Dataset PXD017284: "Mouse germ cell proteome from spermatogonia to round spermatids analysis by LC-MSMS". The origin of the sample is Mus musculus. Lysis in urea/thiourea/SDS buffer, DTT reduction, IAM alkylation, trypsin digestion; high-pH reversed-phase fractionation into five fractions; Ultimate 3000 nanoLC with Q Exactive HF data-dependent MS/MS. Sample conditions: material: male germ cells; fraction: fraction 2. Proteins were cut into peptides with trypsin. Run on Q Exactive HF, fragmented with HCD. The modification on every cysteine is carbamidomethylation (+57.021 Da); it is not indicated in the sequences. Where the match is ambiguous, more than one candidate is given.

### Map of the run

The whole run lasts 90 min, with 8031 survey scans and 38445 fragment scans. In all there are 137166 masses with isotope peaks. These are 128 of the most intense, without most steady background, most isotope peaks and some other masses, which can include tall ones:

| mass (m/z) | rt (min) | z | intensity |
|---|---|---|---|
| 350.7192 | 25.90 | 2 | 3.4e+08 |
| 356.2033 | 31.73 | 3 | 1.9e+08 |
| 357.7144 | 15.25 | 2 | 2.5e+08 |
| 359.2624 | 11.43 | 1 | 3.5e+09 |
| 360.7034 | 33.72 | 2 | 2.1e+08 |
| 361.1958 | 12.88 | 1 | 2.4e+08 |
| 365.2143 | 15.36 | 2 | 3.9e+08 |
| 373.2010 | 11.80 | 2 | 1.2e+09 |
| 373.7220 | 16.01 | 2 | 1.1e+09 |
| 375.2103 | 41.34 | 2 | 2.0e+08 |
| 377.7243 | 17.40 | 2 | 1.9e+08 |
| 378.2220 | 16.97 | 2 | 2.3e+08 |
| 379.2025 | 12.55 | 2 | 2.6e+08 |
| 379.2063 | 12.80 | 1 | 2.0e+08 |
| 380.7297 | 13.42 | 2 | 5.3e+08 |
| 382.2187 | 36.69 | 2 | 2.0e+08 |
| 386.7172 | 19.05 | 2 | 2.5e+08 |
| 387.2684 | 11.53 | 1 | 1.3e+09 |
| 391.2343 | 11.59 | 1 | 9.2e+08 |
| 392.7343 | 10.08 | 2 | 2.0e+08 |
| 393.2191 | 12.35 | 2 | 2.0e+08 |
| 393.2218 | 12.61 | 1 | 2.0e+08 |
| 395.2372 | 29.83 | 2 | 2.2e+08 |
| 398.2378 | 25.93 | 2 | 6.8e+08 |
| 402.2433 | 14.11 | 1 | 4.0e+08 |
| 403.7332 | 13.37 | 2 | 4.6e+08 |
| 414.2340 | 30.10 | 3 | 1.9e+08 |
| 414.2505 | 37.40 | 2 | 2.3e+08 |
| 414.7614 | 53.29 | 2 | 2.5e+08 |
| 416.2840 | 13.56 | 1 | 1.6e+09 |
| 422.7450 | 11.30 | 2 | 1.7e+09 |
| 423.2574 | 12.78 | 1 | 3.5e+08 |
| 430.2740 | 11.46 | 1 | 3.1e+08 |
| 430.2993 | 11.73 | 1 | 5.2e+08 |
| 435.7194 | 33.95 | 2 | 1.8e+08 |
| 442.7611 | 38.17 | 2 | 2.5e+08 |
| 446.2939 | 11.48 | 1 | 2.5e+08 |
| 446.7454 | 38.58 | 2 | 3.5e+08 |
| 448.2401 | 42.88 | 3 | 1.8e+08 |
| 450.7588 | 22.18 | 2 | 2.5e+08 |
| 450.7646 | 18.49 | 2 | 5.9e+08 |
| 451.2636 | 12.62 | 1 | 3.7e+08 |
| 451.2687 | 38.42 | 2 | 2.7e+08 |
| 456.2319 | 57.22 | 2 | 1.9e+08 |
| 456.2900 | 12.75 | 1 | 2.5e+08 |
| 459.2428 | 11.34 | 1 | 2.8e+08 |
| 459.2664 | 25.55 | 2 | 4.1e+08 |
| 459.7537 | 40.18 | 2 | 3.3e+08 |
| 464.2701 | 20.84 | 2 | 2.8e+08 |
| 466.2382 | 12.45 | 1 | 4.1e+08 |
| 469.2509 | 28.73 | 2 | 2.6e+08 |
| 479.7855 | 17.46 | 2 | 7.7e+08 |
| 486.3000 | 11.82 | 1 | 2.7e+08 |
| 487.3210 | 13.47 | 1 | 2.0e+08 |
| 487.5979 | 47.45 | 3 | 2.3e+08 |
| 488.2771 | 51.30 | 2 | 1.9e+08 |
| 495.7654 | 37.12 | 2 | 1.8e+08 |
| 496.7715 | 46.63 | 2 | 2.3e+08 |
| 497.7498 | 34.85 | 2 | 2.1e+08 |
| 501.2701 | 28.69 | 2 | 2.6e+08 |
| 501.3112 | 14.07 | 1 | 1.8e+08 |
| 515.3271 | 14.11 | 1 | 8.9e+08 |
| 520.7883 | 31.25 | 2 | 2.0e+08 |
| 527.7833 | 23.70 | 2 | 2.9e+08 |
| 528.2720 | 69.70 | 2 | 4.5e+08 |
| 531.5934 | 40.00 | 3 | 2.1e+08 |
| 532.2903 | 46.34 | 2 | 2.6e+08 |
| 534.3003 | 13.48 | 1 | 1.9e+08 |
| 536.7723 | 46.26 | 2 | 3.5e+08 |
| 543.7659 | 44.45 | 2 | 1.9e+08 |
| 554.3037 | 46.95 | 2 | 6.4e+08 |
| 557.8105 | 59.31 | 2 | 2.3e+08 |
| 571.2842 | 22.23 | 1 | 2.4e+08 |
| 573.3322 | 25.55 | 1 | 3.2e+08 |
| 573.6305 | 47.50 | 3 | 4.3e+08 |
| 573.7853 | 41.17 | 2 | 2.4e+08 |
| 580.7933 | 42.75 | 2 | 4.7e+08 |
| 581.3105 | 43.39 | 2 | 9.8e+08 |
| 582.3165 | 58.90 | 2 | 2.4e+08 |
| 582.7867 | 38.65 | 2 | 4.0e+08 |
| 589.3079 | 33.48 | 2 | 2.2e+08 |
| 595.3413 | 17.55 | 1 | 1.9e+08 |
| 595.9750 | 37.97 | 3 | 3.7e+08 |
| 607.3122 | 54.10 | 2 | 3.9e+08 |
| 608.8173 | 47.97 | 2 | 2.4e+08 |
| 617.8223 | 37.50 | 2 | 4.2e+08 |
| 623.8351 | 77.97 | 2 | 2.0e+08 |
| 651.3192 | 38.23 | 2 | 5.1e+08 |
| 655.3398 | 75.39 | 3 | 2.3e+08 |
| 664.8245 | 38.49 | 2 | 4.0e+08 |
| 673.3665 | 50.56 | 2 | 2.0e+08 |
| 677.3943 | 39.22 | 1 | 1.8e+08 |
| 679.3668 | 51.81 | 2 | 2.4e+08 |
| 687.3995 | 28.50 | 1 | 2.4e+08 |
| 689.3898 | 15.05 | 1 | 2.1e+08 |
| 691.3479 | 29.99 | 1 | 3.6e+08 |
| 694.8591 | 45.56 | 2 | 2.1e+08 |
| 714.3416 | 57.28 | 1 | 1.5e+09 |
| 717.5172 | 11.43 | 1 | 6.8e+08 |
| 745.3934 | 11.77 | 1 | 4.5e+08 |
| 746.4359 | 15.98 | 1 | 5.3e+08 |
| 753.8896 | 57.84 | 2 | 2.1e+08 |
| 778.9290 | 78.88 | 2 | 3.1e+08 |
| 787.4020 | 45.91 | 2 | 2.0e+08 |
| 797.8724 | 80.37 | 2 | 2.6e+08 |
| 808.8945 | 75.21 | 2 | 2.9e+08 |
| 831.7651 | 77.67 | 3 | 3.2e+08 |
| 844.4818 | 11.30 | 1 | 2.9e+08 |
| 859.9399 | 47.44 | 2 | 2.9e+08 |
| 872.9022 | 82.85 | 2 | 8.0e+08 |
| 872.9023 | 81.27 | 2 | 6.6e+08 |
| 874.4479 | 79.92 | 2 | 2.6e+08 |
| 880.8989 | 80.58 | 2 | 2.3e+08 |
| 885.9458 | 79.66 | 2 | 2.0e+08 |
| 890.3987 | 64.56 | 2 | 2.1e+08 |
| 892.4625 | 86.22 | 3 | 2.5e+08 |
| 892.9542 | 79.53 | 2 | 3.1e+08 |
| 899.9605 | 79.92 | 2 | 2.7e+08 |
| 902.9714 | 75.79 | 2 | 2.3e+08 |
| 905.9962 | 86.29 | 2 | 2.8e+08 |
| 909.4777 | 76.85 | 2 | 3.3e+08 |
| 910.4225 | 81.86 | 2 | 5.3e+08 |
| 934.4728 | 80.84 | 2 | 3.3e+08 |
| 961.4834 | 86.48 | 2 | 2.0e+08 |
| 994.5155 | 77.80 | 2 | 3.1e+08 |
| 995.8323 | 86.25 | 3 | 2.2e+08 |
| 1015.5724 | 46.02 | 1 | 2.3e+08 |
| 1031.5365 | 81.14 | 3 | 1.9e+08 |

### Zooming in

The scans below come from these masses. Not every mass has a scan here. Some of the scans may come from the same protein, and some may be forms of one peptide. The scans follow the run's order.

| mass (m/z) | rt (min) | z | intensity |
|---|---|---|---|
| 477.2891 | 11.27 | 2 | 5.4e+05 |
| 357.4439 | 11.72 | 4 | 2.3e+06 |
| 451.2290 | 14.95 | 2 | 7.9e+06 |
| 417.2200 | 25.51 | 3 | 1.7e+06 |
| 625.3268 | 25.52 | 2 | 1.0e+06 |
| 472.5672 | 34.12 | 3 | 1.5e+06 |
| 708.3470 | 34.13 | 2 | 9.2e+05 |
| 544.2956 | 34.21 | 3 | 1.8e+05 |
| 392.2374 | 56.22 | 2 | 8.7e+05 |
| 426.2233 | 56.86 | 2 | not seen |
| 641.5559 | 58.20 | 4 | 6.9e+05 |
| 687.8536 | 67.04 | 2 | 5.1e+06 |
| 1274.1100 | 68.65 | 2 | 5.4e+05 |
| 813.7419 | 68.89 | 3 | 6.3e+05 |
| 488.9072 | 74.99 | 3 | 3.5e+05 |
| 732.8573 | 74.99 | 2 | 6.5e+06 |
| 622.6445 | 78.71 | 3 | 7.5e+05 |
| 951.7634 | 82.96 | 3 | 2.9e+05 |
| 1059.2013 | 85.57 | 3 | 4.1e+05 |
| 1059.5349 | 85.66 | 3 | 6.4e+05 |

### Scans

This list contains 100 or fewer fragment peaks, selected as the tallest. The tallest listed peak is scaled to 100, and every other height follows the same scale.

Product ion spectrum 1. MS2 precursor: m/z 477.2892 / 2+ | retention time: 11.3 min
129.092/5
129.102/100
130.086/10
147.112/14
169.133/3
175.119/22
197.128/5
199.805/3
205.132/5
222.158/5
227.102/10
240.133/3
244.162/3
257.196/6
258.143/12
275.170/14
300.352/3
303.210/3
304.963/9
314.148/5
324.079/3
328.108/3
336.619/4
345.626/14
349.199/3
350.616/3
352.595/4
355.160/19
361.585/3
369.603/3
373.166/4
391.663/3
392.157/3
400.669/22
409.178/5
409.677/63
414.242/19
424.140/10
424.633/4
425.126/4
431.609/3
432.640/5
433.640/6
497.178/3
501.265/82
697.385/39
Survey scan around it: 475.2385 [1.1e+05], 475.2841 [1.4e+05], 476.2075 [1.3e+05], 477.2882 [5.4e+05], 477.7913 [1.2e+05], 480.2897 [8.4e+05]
Peak labels:
m/z 129.102: y1-H2O
m/z 130.086: y1-NH3
m/z 147.112: y1
m/z 257.196: b2
m/z 258.143: y2-NH3
m/z 275.170: y2
m/z 349.199: y6²⁺
m/z 355.160: int(PEQ)
m/z 501.265: y4
m/z 697.385: y6
Interpretation: KKPVPEQK (95%)

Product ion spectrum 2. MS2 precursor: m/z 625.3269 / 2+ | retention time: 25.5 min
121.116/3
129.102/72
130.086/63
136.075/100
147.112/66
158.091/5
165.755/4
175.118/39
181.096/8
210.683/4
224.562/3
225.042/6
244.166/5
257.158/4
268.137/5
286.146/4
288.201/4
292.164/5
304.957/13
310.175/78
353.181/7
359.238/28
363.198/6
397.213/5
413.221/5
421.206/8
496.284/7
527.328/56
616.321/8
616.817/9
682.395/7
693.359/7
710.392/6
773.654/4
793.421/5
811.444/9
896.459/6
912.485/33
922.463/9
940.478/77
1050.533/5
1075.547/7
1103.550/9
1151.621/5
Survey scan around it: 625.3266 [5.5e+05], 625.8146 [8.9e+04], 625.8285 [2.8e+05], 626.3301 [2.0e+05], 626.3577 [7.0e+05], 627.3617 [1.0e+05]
Peak labels:
m/z 129.102: y1-H2O
m/z 130.086: y1-NH3
m/z 136.075: imm Y
m/z 147.112: y1
m/z 292.164: y2-H2O
m/z 310.175: y2
m/z 397.213: b7-H2O²⁺
m/z 413.221: b3
m/z 421.206: y3-H2O
m/z 616.321: precursor-H2O²⁺
m/z 616.817: precursor-NH3²⁺
m/z 682.395: a6
m/z 693.359: b6-NH3
m/z 710.392: b6
m/z 793.421: b7-H2O
m/z 811.444: b7
m/z 912.485: a8
m/z 922.463: b8-H2O
m/z 940.478: b8
m/z 1075.547: a9
m/z 1103.550: b9
Interpretation: QQRPSLTEYK (99%)

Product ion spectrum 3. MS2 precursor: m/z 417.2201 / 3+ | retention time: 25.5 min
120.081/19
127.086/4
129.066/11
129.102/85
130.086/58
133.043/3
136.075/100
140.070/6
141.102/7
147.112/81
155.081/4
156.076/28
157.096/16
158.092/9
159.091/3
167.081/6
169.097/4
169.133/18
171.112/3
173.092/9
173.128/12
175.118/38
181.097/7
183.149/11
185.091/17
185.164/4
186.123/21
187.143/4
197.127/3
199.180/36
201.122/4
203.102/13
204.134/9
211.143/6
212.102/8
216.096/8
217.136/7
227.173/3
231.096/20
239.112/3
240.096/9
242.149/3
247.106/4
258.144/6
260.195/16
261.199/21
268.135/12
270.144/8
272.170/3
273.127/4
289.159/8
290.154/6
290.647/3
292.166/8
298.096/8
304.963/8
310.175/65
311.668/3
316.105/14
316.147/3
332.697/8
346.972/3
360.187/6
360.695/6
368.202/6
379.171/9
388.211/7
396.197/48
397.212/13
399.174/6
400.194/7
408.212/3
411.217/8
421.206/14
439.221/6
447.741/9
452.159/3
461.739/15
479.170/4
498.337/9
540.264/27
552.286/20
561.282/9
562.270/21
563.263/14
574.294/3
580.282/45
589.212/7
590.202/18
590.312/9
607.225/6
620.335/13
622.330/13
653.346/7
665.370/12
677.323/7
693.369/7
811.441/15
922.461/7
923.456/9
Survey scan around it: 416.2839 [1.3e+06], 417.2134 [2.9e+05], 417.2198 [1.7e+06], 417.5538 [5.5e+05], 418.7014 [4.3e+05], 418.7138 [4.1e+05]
The same neutral mass as scan 2, at another charge and at about the same time. Recurring here: that scan's b7, y1 and y2.
Peak labels:
m/z 129.102: y1-H2O
m/z 130.086: y1-NH3
m/z 136.075: imm Y
m/z 147.112: y1
m/z 157.096: int(PS-CO)
m/z 167.081: int(PS-H2O)
m/z 173.128: int(SL-CO)
m/z 185.091: int(PS)
m/z 201.122: int(SL)
m/z 203.102: int(TE-CO)
m/z 231.096: int(TE)
m/z 239.112: b2-H2O
m/z 240.096: b2-NH3
m/z 290.154: b5-H2O²⁺
m/z 290.647: b5-NH3²⁺
m/z 292.166: y2-H2O
m/z 310.175: y2
m/z 396.197: b3-NH3
m/z 397.212: b7-H2O²⁺
m/z 411.217: precursor-H2O³⁺
m/z 421.206: y3-H2O
m/z 439.221: y3
m/z 461.739: b8-H2O²⁺
m/z 540.264: y4
m/z 580.282: b5-NH3
m/z 653.346: y5
m/z 693.369: b6-NH3
m/z 811.441: b7
m/z 922.461: b8-H2O
m/z 923.456: b8-NH3
Interpretation: QQRPSLTEYK (99%)

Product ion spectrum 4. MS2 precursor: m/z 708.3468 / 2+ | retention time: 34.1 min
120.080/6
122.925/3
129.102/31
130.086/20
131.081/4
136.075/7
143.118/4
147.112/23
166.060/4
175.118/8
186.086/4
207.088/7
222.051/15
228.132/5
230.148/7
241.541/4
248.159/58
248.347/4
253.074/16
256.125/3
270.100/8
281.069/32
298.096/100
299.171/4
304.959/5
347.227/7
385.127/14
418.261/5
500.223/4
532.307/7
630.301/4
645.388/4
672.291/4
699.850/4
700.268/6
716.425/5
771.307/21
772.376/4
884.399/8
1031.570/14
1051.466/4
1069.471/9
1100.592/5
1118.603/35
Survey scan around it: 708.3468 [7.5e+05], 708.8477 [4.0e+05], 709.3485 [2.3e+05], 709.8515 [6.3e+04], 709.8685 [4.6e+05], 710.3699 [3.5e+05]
Peak labels:
m/z 129.102: y1-H2O
m/z 130.086: y1-NH3
m/z 147.112: y1
m/z 186.086: int(NA)
m/z 228.132: int(LN)
m/z 230.148: y2-H2O
m/z 248.159: y2
m/z 270.100: a2
m/z 298.096: b2
m/z 299.171: int(ALN)
m/z 347.227: y3
m/z 385.127: b3
m/z 418.261: y4
m/z 532.307: y5
m/z 645.388: y6
m/z 700.268: b6
m/z 716.425: y7
m/z 771.307: b7
m/z 884.399: b8
m/z 1031.570: y10
m/z 1051.466: b10-H2O
m/z 1069.471: b10
m/z 1100.592: y11-H2O
m/z 1118.603: y11
Interpretation: CHSSDLALNAVTK (99%)

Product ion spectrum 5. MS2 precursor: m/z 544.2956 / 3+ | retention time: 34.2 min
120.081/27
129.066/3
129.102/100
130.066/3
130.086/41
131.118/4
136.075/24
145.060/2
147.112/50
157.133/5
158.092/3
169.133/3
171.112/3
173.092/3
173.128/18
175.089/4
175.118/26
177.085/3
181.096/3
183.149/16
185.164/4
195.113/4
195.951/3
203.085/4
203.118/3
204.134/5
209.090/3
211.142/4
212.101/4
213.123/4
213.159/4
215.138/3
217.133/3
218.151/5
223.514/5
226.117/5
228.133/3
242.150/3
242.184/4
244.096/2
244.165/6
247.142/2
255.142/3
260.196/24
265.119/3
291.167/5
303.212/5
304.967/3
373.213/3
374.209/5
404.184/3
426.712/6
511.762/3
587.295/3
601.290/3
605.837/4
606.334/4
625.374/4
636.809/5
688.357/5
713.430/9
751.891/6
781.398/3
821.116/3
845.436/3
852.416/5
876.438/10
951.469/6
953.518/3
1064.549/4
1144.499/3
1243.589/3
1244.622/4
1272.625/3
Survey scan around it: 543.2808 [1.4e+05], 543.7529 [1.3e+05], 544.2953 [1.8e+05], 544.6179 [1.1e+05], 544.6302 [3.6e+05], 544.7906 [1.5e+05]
Peak labels:
m/z 129.102: y1-H2O
m/z 130.086: y1-NH3
m/z 136.075: imm Y
m/z 147.112: y1
m/z 242.184: y2-H2O
m/z 260.196: y2
m/z 404.184: b3-NH3
m/z 601.290: b10²⁺
m/z 605.837: y11²⁺
m/z 606.334: y11²⁺ 13C
m/z 636.809: b11²⁺
m/z 751.891: y13²⁺
m/z 1244.622: a11
m/z 1272.625: b11
Interpretation: KYEPPRSDEVAVLK (90%)

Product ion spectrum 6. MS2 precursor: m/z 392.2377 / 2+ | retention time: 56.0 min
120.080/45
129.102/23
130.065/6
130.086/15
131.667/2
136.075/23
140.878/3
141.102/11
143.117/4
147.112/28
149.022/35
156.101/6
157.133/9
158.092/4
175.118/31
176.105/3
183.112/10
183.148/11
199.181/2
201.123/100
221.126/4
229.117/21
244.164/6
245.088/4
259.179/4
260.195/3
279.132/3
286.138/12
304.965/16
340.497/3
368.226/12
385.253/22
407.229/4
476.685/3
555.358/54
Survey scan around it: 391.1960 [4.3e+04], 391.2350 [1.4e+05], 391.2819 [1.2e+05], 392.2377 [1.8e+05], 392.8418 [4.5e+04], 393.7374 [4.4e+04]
Peak labels:
m/z 158.092: y1-NH3
m/z 175.118: y1
m/z 201.123: a2
m/z 229.117: b2
m/z 286.138: b3
m/z 368.226: y3-NH3
m/z 385.253: y3
m/z 555.358: y5
Interpretation: DLGLPIR (70%)

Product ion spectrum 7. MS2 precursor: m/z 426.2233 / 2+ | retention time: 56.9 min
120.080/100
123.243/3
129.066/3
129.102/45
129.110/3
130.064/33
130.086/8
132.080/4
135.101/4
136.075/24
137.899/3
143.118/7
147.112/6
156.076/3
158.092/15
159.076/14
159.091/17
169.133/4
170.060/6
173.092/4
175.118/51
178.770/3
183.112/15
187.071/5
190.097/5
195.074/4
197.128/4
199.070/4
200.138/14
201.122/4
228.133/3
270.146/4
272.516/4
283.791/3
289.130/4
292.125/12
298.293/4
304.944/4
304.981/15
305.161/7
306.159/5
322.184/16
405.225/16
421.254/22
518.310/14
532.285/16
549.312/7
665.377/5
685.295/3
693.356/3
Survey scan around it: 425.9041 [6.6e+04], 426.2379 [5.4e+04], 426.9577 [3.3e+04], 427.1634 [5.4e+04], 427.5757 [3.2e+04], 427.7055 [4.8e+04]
Peak labels:
m/z 120.080: imm F
m/z 158.092: y1-NH3
m/z 159.076: a2
m/z 175.118: y1
m/z 187.071: b2
m/z 289.130: y2-NH3
m/z 306.159: y2
m/z 405.225: y3
m/z 518.310: y4
m/z 665.377: y5
Interpretation: DAFLVMR (99%)

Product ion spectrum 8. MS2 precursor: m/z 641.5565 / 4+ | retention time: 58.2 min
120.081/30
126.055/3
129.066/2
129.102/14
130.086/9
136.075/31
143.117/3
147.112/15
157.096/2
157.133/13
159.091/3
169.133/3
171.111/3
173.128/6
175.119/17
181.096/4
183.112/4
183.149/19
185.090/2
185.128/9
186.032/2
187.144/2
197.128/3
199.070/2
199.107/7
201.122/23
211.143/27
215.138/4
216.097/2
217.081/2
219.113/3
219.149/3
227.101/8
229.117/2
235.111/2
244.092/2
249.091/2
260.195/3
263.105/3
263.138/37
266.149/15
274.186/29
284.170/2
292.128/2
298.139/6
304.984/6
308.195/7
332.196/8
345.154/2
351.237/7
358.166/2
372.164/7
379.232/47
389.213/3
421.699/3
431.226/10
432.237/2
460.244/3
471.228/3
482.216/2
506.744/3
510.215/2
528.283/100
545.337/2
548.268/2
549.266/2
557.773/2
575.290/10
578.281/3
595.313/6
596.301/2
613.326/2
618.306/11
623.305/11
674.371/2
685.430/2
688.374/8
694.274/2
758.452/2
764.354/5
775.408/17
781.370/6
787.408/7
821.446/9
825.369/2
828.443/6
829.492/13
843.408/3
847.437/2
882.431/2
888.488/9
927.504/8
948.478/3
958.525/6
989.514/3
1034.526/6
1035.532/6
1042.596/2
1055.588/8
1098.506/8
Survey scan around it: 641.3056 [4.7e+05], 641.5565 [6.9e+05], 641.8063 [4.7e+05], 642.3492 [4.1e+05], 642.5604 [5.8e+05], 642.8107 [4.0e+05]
Peak labels:
m/z 159.091: imm W
m/z 175.119: y1
m/z 274.186: y2
m/z 372.164: b6²⁺
m/z 389.213: y3
m/z 421.699: b7²⁺
m/z 471.228: b8²⁺
m/z 506.744: b9²⁺
m/z 548.268: b10-H2O²⁺
m/z 575.290: y4
m/z 688.374: y5
m/z 764.354: b15²⁺
m/z 775.408: y6
m/z 825.369: b7-NH3
m/z 888.488: y7
m/z 1035.532: y8
Interpretation: HPDQQHVVATGGQDGM[+15.9949]LSIWDVR as its M+1 isotope (99%)

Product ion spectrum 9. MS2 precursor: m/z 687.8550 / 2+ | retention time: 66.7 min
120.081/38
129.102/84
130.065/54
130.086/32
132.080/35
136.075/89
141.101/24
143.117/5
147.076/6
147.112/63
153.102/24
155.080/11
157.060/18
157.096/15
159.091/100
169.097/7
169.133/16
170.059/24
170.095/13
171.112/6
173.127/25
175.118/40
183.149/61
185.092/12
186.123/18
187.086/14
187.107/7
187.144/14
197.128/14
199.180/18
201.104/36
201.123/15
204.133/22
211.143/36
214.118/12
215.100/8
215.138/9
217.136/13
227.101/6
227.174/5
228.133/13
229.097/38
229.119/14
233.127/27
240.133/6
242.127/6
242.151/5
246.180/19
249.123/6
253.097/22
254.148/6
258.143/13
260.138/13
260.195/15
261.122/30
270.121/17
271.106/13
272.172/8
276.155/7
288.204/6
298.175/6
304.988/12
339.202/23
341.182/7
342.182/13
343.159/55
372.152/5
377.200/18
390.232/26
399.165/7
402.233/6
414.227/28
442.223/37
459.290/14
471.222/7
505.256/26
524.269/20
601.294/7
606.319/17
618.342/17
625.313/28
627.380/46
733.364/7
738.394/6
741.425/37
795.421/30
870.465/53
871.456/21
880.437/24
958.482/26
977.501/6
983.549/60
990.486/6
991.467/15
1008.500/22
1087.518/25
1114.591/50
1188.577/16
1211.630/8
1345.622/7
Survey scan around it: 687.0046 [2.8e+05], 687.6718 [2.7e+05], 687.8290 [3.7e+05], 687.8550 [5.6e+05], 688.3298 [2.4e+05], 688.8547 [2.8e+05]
Peak labels:
m/z 136.075: imm Y
m/z 175.118: y1
m/z 233.127: a2
m/z 261.122: b2
m/z 288.204: y2
m/z 342.182: int(PML)
m/z 471.222: int(PMLE)
m/z 505.256: b4
m/z 606.319: y10²⁺
m/z 627.380: y5
m/z 741.425: y6
m/z 870.465: y7
m/z 983.549: y8
m/z 1087.518: b9
m/z 1114.591: y9
m/z 1211.630: y10
Interpretation: YPMLENPEILR (99%)
Likely interfering peptide: WTEYGLTFTEK/2 at m/z 687.83, with y1 147.112, y2 276.155, y3 377.200, y4 524.269, y5 625.313, y7 795.421, y8 958.482, y10 1188.577

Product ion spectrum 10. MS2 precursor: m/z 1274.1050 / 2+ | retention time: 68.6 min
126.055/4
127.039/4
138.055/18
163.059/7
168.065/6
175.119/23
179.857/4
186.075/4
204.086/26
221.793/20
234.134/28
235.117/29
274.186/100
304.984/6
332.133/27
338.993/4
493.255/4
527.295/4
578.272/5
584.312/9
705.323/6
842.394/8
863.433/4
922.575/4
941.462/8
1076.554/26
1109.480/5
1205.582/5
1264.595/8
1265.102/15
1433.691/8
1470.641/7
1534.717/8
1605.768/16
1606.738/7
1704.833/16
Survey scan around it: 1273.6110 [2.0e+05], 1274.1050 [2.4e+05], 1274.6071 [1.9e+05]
Peak labels:
m/z 175.119: y1
m/z 235.117: b2
m/z 274.186: y2
m/z 332.133: b3-H2O
m/z 842.394: b7
m/z 941.462: b8
m/z 1076.554: y9
m/z 1264.595: precursor-H2O²⁺
m/z 1265.102: precursor-NH3²⁺
m/z 1433.691: y13
m/z 1534.717: y14
m/z 1605.768: y15
m/z 1704.833: y16
Interpretation: HPDQQHVVATGGQDGMLSIWDVR as its M+1 isotope (90%)

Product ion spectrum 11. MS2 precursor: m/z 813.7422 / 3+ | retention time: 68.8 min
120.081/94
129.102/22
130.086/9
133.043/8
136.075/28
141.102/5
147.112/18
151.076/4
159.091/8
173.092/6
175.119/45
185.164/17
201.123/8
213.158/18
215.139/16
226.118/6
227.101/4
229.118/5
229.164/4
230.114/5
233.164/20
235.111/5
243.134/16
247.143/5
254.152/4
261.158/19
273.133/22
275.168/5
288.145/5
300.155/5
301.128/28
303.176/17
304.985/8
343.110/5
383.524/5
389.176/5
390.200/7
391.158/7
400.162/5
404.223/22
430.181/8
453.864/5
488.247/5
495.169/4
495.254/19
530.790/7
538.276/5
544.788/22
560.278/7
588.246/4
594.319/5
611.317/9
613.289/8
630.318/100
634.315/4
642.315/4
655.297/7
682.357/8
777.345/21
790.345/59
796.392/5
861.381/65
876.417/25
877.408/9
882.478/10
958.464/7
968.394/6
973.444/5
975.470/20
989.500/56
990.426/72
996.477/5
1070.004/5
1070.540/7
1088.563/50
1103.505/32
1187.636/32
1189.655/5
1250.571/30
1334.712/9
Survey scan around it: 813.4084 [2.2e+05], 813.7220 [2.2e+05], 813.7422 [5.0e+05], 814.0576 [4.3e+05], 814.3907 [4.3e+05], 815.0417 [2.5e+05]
Peak labels:
m/z 120.081: imm F
m/z 133.043: imm C(cam)
m/z 175.119: y1
m/z 185.164: a2
m/z 201.123: int(EV-CO)
m/z 213.158: b2
m/z 215.139: int(LE-CO)
m/z 227.101: int(PE)
m/z 229.118: int(EV)
m/z 230.114: int(TQ)
m/z 233.164: int(FL-CO)
m/z 243.134: int(LE)
m/z 247.143: int(VF)
m/z 261.158: int(FL)
m/z 300.155: int(AEV)
m/z 303.176: y2
m/z 390.200: int(FLE)
m/z 404.223: y3
m/z 495.254: b10²⁺
m/z 544.788: b11²⁺
m/z 594.319: b12²⁺
m/z 613.289: y5-NH3
m/z 630.318: y5
m/z 790.345: y6
m/z 861.381: y7
m/z 989.500: b10
m/z 990.426: y8
m/z 1088.563: b11
m/z 1103.505: y9
m/z 1187.636: b12
m/z 1250.571: y10
m/z 1334.712: b13
Interpretation: IVPHPSSAAEVVFLEACPETQR as its M+2 isotope (90%)

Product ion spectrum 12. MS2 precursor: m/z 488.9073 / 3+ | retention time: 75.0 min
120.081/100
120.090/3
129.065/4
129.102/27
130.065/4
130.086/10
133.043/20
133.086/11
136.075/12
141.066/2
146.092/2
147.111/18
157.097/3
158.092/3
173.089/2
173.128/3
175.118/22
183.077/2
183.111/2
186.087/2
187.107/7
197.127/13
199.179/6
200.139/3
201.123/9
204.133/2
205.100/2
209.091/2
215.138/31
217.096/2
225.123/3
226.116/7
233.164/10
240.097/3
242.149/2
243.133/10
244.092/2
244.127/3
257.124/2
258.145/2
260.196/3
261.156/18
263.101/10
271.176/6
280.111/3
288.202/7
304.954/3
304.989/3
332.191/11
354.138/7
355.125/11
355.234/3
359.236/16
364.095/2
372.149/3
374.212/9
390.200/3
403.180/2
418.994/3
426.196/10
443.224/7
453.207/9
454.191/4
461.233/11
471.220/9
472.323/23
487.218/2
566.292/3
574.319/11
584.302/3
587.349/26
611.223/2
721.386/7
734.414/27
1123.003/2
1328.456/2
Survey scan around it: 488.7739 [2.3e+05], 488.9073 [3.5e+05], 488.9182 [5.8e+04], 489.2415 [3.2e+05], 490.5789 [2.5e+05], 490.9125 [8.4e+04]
Peak labels:
m/z 120.081: imm F
m/z 129.102: y1-H2O
m/z 130.086: y1-NH3
m/z 133.043: imm C(cam)
m/z 147.111: y1
m/z 240.097: b2-NH3
m/z 244.127: y2-NH3
m/z 257.124: b2
m/z 261.156: y2
m/z 332.191: y3
m/z 354.138: b3-H2O
m/z 355.125: b3-NH3
m/z 372.149: b3
m/z 390.200: int(FLE)
m/z 443.224: y4-H2O
m/z 453.207: b4-H2O
m/z 454.191: b4-NH3
m/z 461.233: y4
m/z 471.220: b4
m/z 566.292: b5-H2O
m/z 574.319: y5
m/z 584.302: b5
m/z 721.386: y6
Interpretation: QQDVLCFLEANK (99%)

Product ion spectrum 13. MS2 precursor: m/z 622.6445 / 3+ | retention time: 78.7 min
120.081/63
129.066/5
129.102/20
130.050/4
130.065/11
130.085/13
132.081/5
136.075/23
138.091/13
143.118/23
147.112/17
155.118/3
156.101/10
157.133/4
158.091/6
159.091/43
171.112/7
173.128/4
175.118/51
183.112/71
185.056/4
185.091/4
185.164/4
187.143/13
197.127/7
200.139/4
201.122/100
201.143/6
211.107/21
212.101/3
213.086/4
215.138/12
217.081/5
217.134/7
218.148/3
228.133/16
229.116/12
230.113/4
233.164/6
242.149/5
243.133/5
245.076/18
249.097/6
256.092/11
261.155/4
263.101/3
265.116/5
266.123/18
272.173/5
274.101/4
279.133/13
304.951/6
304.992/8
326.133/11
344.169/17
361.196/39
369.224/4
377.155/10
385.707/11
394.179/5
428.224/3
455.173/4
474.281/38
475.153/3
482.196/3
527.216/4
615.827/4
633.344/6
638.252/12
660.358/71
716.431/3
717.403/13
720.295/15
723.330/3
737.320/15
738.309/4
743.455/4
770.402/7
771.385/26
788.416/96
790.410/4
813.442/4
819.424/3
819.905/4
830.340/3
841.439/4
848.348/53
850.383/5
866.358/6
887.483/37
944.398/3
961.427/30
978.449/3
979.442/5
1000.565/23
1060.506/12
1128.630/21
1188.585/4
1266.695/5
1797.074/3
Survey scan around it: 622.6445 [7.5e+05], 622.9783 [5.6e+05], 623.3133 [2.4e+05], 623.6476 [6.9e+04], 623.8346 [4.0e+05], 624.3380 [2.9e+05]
Peak labels:
m/z 158.091: y1-NH3
m/z 159.091: imm W
m/z 175.118: y1
m/z 200.139: int(VQ-CO)
m/z 201.122: a2
m/z 211.107: b2-H2O
m/z 217.081: int(DE-CO)
m/z 228.133: int(VQ)
m/z 229.116: b2
m/z 242.149: int(QL)
m/z 245.076: int(DE)
m/z 266.123: int(QH)
m/z 326.133: b3-H2O
m/z 344.169: y2-NH3
m/z 361.196: y2
m/z 394.179: int(QHQ)
m/z 428.224: int(QWL)
m/z 455.173: b4-H2O
m/z 474.281: y3
m/z 633.344: y9²⁺
m/z 660.358: y4
m/z 720.295: b6-H2O
m/z 738.309: b6
m/z 771.385: y5-NH3
m/z 788.416: y5
m/z 848.348: b7-H2O
m/z 866.358: b7
m/z 887.483: y6
m/z 961.427: b8-H2O
m/z 979.442: b8
m/z 1000.565: y7
m/z 1060.506: b9-H2O
m/z 1128.630: y8
Interpretation: EVDEQHQLVQWLWR (99%)

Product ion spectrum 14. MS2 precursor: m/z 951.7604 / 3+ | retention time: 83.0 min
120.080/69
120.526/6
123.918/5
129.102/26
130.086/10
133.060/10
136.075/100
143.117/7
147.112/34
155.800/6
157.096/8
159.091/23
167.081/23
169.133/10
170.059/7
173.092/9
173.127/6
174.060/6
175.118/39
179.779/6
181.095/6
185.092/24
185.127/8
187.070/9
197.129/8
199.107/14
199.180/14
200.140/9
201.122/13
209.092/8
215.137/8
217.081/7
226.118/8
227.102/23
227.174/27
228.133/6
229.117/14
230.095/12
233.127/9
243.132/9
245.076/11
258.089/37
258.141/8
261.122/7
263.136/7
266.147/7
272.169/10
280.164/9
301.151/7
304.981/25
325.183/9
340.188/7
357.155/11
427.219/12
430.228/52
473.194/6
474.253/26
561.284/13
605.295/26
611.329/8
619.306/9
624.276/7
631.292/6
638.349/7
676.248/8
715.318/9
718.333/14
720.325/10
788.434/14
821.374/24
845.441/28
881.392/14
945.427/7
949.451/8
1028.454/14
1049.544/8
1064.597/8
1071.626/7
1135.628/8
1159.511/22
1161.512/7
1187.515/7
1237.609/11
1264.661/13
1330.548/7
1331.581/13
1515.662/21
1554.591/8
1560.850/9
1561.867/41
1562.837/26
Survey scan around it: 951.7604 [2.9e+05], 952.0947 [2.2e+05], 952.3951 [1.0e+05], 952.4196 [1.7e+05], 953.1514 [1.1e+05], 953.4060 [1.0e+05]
Peak labels:
m/z 120.080: imm F
m/z 129.102: y1-H2O
m/z 130.086: y1-NH3
m/z 136.075: imm Y
m/z 147.112: y1
m/z 185.127: b2
m/z 258.141: y2-H2O
m/z 357.155: int(PCV)
m/z 430.228: y4
m/z 631.292: y6
m/z 718.333: y7
m/z 881.392: y8
m/z 945.427: precursor-H2O³⁺
m/z 1028.454: y9
m/z 1159.511: y10
m/z 1187.515: y21-H2O²⁺
m/z 1515.662: y13
Interpretation: LAFEDVDAAELYPCVMFYSSNPGEK as its M+1 isotope (90%)

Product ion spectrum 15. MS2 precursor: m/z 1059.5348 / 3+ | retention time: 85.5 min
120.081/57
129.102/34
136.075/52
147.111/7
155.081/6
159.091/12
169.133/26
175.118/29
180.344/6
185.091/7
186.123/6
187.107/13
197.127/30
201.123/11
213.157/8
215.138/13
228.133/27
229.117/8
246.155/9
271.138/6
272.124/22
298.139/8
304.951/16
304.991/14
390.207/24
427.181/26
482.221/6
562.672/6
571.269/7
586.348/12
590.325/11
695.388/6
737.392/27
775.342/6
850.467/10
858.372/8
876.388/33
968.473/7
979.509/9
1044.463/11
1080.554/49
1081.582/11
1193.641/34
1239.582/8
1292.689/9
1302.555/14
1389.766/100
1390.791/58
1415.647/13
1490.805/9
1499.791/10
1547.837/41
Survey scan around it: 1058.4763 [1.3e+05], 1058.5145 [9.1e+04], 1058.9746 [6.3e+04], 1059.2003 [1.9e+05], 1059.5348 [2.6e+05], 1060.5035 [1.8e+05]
Peak labels:
m/z 120.081: imm F
m/z 169.133: int(PV-CO)
m/z 175.118: y1
m/z 187.107: int(VS)
m/z 197.127: int(PV)
m/z 201.123: int(SL)
m/z 213.157: int(VI)
m/z 215.138: int(IT)
m/z 228.133: int(IGG)
m/z 271.138: int(GGVG)
m/z 298.139: int(PAE)
m/z 390.207: y4
m/z 427.181: int(PAEE)
m/z 590.325: y6
m/z 695.388: y13²⁺
m/z 737.392: y7
m/z 775.342: b7
m/z 850.467: y8
m/z 858.372: b8-H2O
m/z 876.388: b8
m/z 979.509: y9
m/z 1044.463: b10
m/z 1080.554: y10
m/z 1193.641: y11
m/z 1292.689: y12
m/z 1302.555: b12
m/z 1389.766: y13
m/z 1415.647: b13
m/z 1490.805: y14
m/z 1547.837: y15
Interpretation: KDDVSETTPAEEIGGVGTPVITEIFSLGGTR as its M+1 isotope (99%)

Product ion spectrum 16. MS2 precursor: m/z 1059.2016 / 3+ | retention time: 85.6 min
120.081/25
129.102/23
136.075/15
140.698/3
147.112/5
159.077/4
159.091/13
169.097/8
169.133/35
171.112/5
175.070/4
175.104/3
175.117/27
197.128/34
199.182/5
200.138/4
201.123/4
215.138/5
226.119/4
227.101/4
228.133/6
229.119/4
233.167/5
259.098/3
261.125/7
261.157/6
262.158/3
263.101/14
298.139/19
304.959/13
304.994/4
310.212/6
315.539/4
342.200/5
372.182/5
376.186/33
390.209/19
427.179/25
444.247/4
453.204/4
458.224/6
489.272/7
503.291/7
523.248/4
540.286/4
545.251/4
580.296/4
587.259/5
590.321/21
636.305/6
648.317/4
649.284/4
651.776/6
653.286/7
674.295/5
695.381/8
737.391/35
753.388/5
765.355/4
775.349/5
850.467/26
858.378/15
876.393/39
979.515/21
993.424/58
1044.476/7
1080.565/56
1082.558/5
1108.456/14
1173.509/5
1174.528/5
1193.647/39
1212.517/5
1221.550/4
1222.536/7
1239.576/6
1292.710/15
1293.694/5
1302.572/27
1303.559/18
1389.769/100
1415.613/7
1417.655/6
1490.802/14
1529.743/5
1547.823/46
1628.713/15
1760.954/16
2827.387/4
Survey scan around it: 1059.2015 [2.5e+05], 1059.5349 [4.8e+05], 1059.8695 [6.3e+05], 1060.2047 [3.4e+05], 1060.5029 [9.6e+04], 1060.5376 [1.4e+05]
Peak labels:
m/z 120.081: imm F
m/z 159.077: int(GT)
m/z 169.097: int(PA)
m/z 169.133: int(PV-CO)
m/z 171.112: int(IG)
m/z 175.117: y1
m/z 197.128: int(PV)
m/z 201.123: int(SL)
m/z 215.138: int(IT)
m/z 226.119: b2-H2O
m/z 227.101: b2-NH3
m/z 228.133: int(IGG)
m/z 261.157: int(IF)
m/z 298.139: int(PAE)
m/z 310.212: int(PVI)
m/z 390.209: y4
m/z 427.179: int(PAEE)
m/z 458.224: b4
m/z 503.291: y5
m/z 545.251: b5
m/z 587.259: b11²⁺
m/z 590.321: y6
m/z 651.776: b12²⁺
m/z 674.295: b6
m/z 695.381: y13²⁺
m/z 737.391: y7
m/z 765.355: b15²⁺
m/z 775.349: b7
m/z 850.467: y8
m/z 858.378: b8-H2O
m/z 876.393: b8
m/z 979.515: y9
m/z 1044.476: b10
m/z 1080.565: y10
m/z 1173.509: b11
m/z 1193.647: y11
m/z 1292.710: y12
m/z 1302.572: b12
m/z 1389.769: y13
m/z 1490.802: y14
m/z 1547.823: y15
m/z 1760.954: y18
Interpretation: KDDVSETTPAEEIGGVGTPVITEIFSLGGTR (99%)

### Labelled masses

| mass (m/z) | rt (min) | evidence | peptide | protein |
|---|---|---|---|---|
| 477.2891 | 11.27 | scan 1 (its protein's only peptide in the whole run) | KKPVPEQK | Rbm48 (rests on one peptide) |
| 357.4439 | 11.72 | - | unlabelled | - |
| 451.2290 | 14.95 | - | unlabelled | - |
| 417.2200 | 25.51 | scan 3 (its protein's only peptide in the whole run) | QQRPSLTEYK | Iqcb1 (rests on one peptide) |
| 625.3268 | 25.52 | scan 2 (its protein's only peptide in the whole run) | QQRPSLTEYK | Iqcb1 (rests on one peptide) |
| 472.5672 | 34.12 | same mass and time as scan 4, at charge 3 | CHSSDLALNAVTK | Ccnh |
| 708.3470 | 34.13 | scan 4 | CHSSDLALNAVTK | Ccnh |
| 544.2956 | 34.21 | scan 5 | KYEPPRSDEVAVLK | Ccnh |
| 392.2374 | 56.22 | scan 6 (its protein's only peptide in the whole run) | DLGLPIR (uncertain) | Pgghg, if the peptide is right (rests on one peptide) |
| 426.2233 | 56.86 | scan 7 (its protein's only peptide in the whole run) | DAFLVMR | Tlr7 (rests on one peptide) |
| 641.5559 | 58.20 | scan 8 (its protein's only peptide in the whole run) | HPDQQHVVATGGQDGM[+15.9949]LSIWDVR as its M+1 isotope | Nup43 (rests on one peptide) |
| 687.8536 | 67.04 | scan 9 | YPMLENPEILR | Ccnh |
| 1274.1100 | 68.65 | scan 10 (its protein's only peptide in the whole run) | HPDQQHVVATGGQDGMLSIWDVR as its M+1 isotope | Nup43 (rests on one peptide) |
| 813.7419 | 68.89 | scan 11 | IVPHPSSAAEVVFLEACPETQR as its M+2 isotope | - |
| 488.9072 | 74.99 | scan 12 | QQDVLCFLEANK | Sh3bgrl |
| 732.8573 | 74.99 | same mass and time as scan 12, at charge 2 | QQDVLCFLEANK | Sh3bgrl |
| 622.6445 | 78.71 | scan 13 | EVDEQHQLVQWLWR | Herc1 |
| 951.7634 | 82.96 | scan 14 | LAFEDVDAAELYPCVMFYSSNPGEK as its M+1 isotope | Herc1 |
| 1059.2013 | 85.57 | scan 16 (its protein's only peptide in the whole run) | KDDVSETTPAEEIGGVGTPVITEIFSLGGTR | Mbd1 (rests on one peptide) |
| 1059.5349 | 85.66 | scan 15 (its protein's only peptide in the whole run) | KDDVSETTPAEEIGGVGTPVITEIFSLGGTR as its M+1 isotope | Mbd1 (rests on one peptide) |

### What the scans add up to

- Scans 4, 5 and 9: 3 peptides of Cyclin-H (Ccnh, Q61458). These scans cover residues 178-188, 261-274 and 280-292 of its 323 residues.
- Scans 13 and 14: 2 peptides of HECT-type E3 ubiquitin transferase (Herc1, E9PZP8). These scans cover residues 2157-2181 and 4744-4757 of its 4859 residues.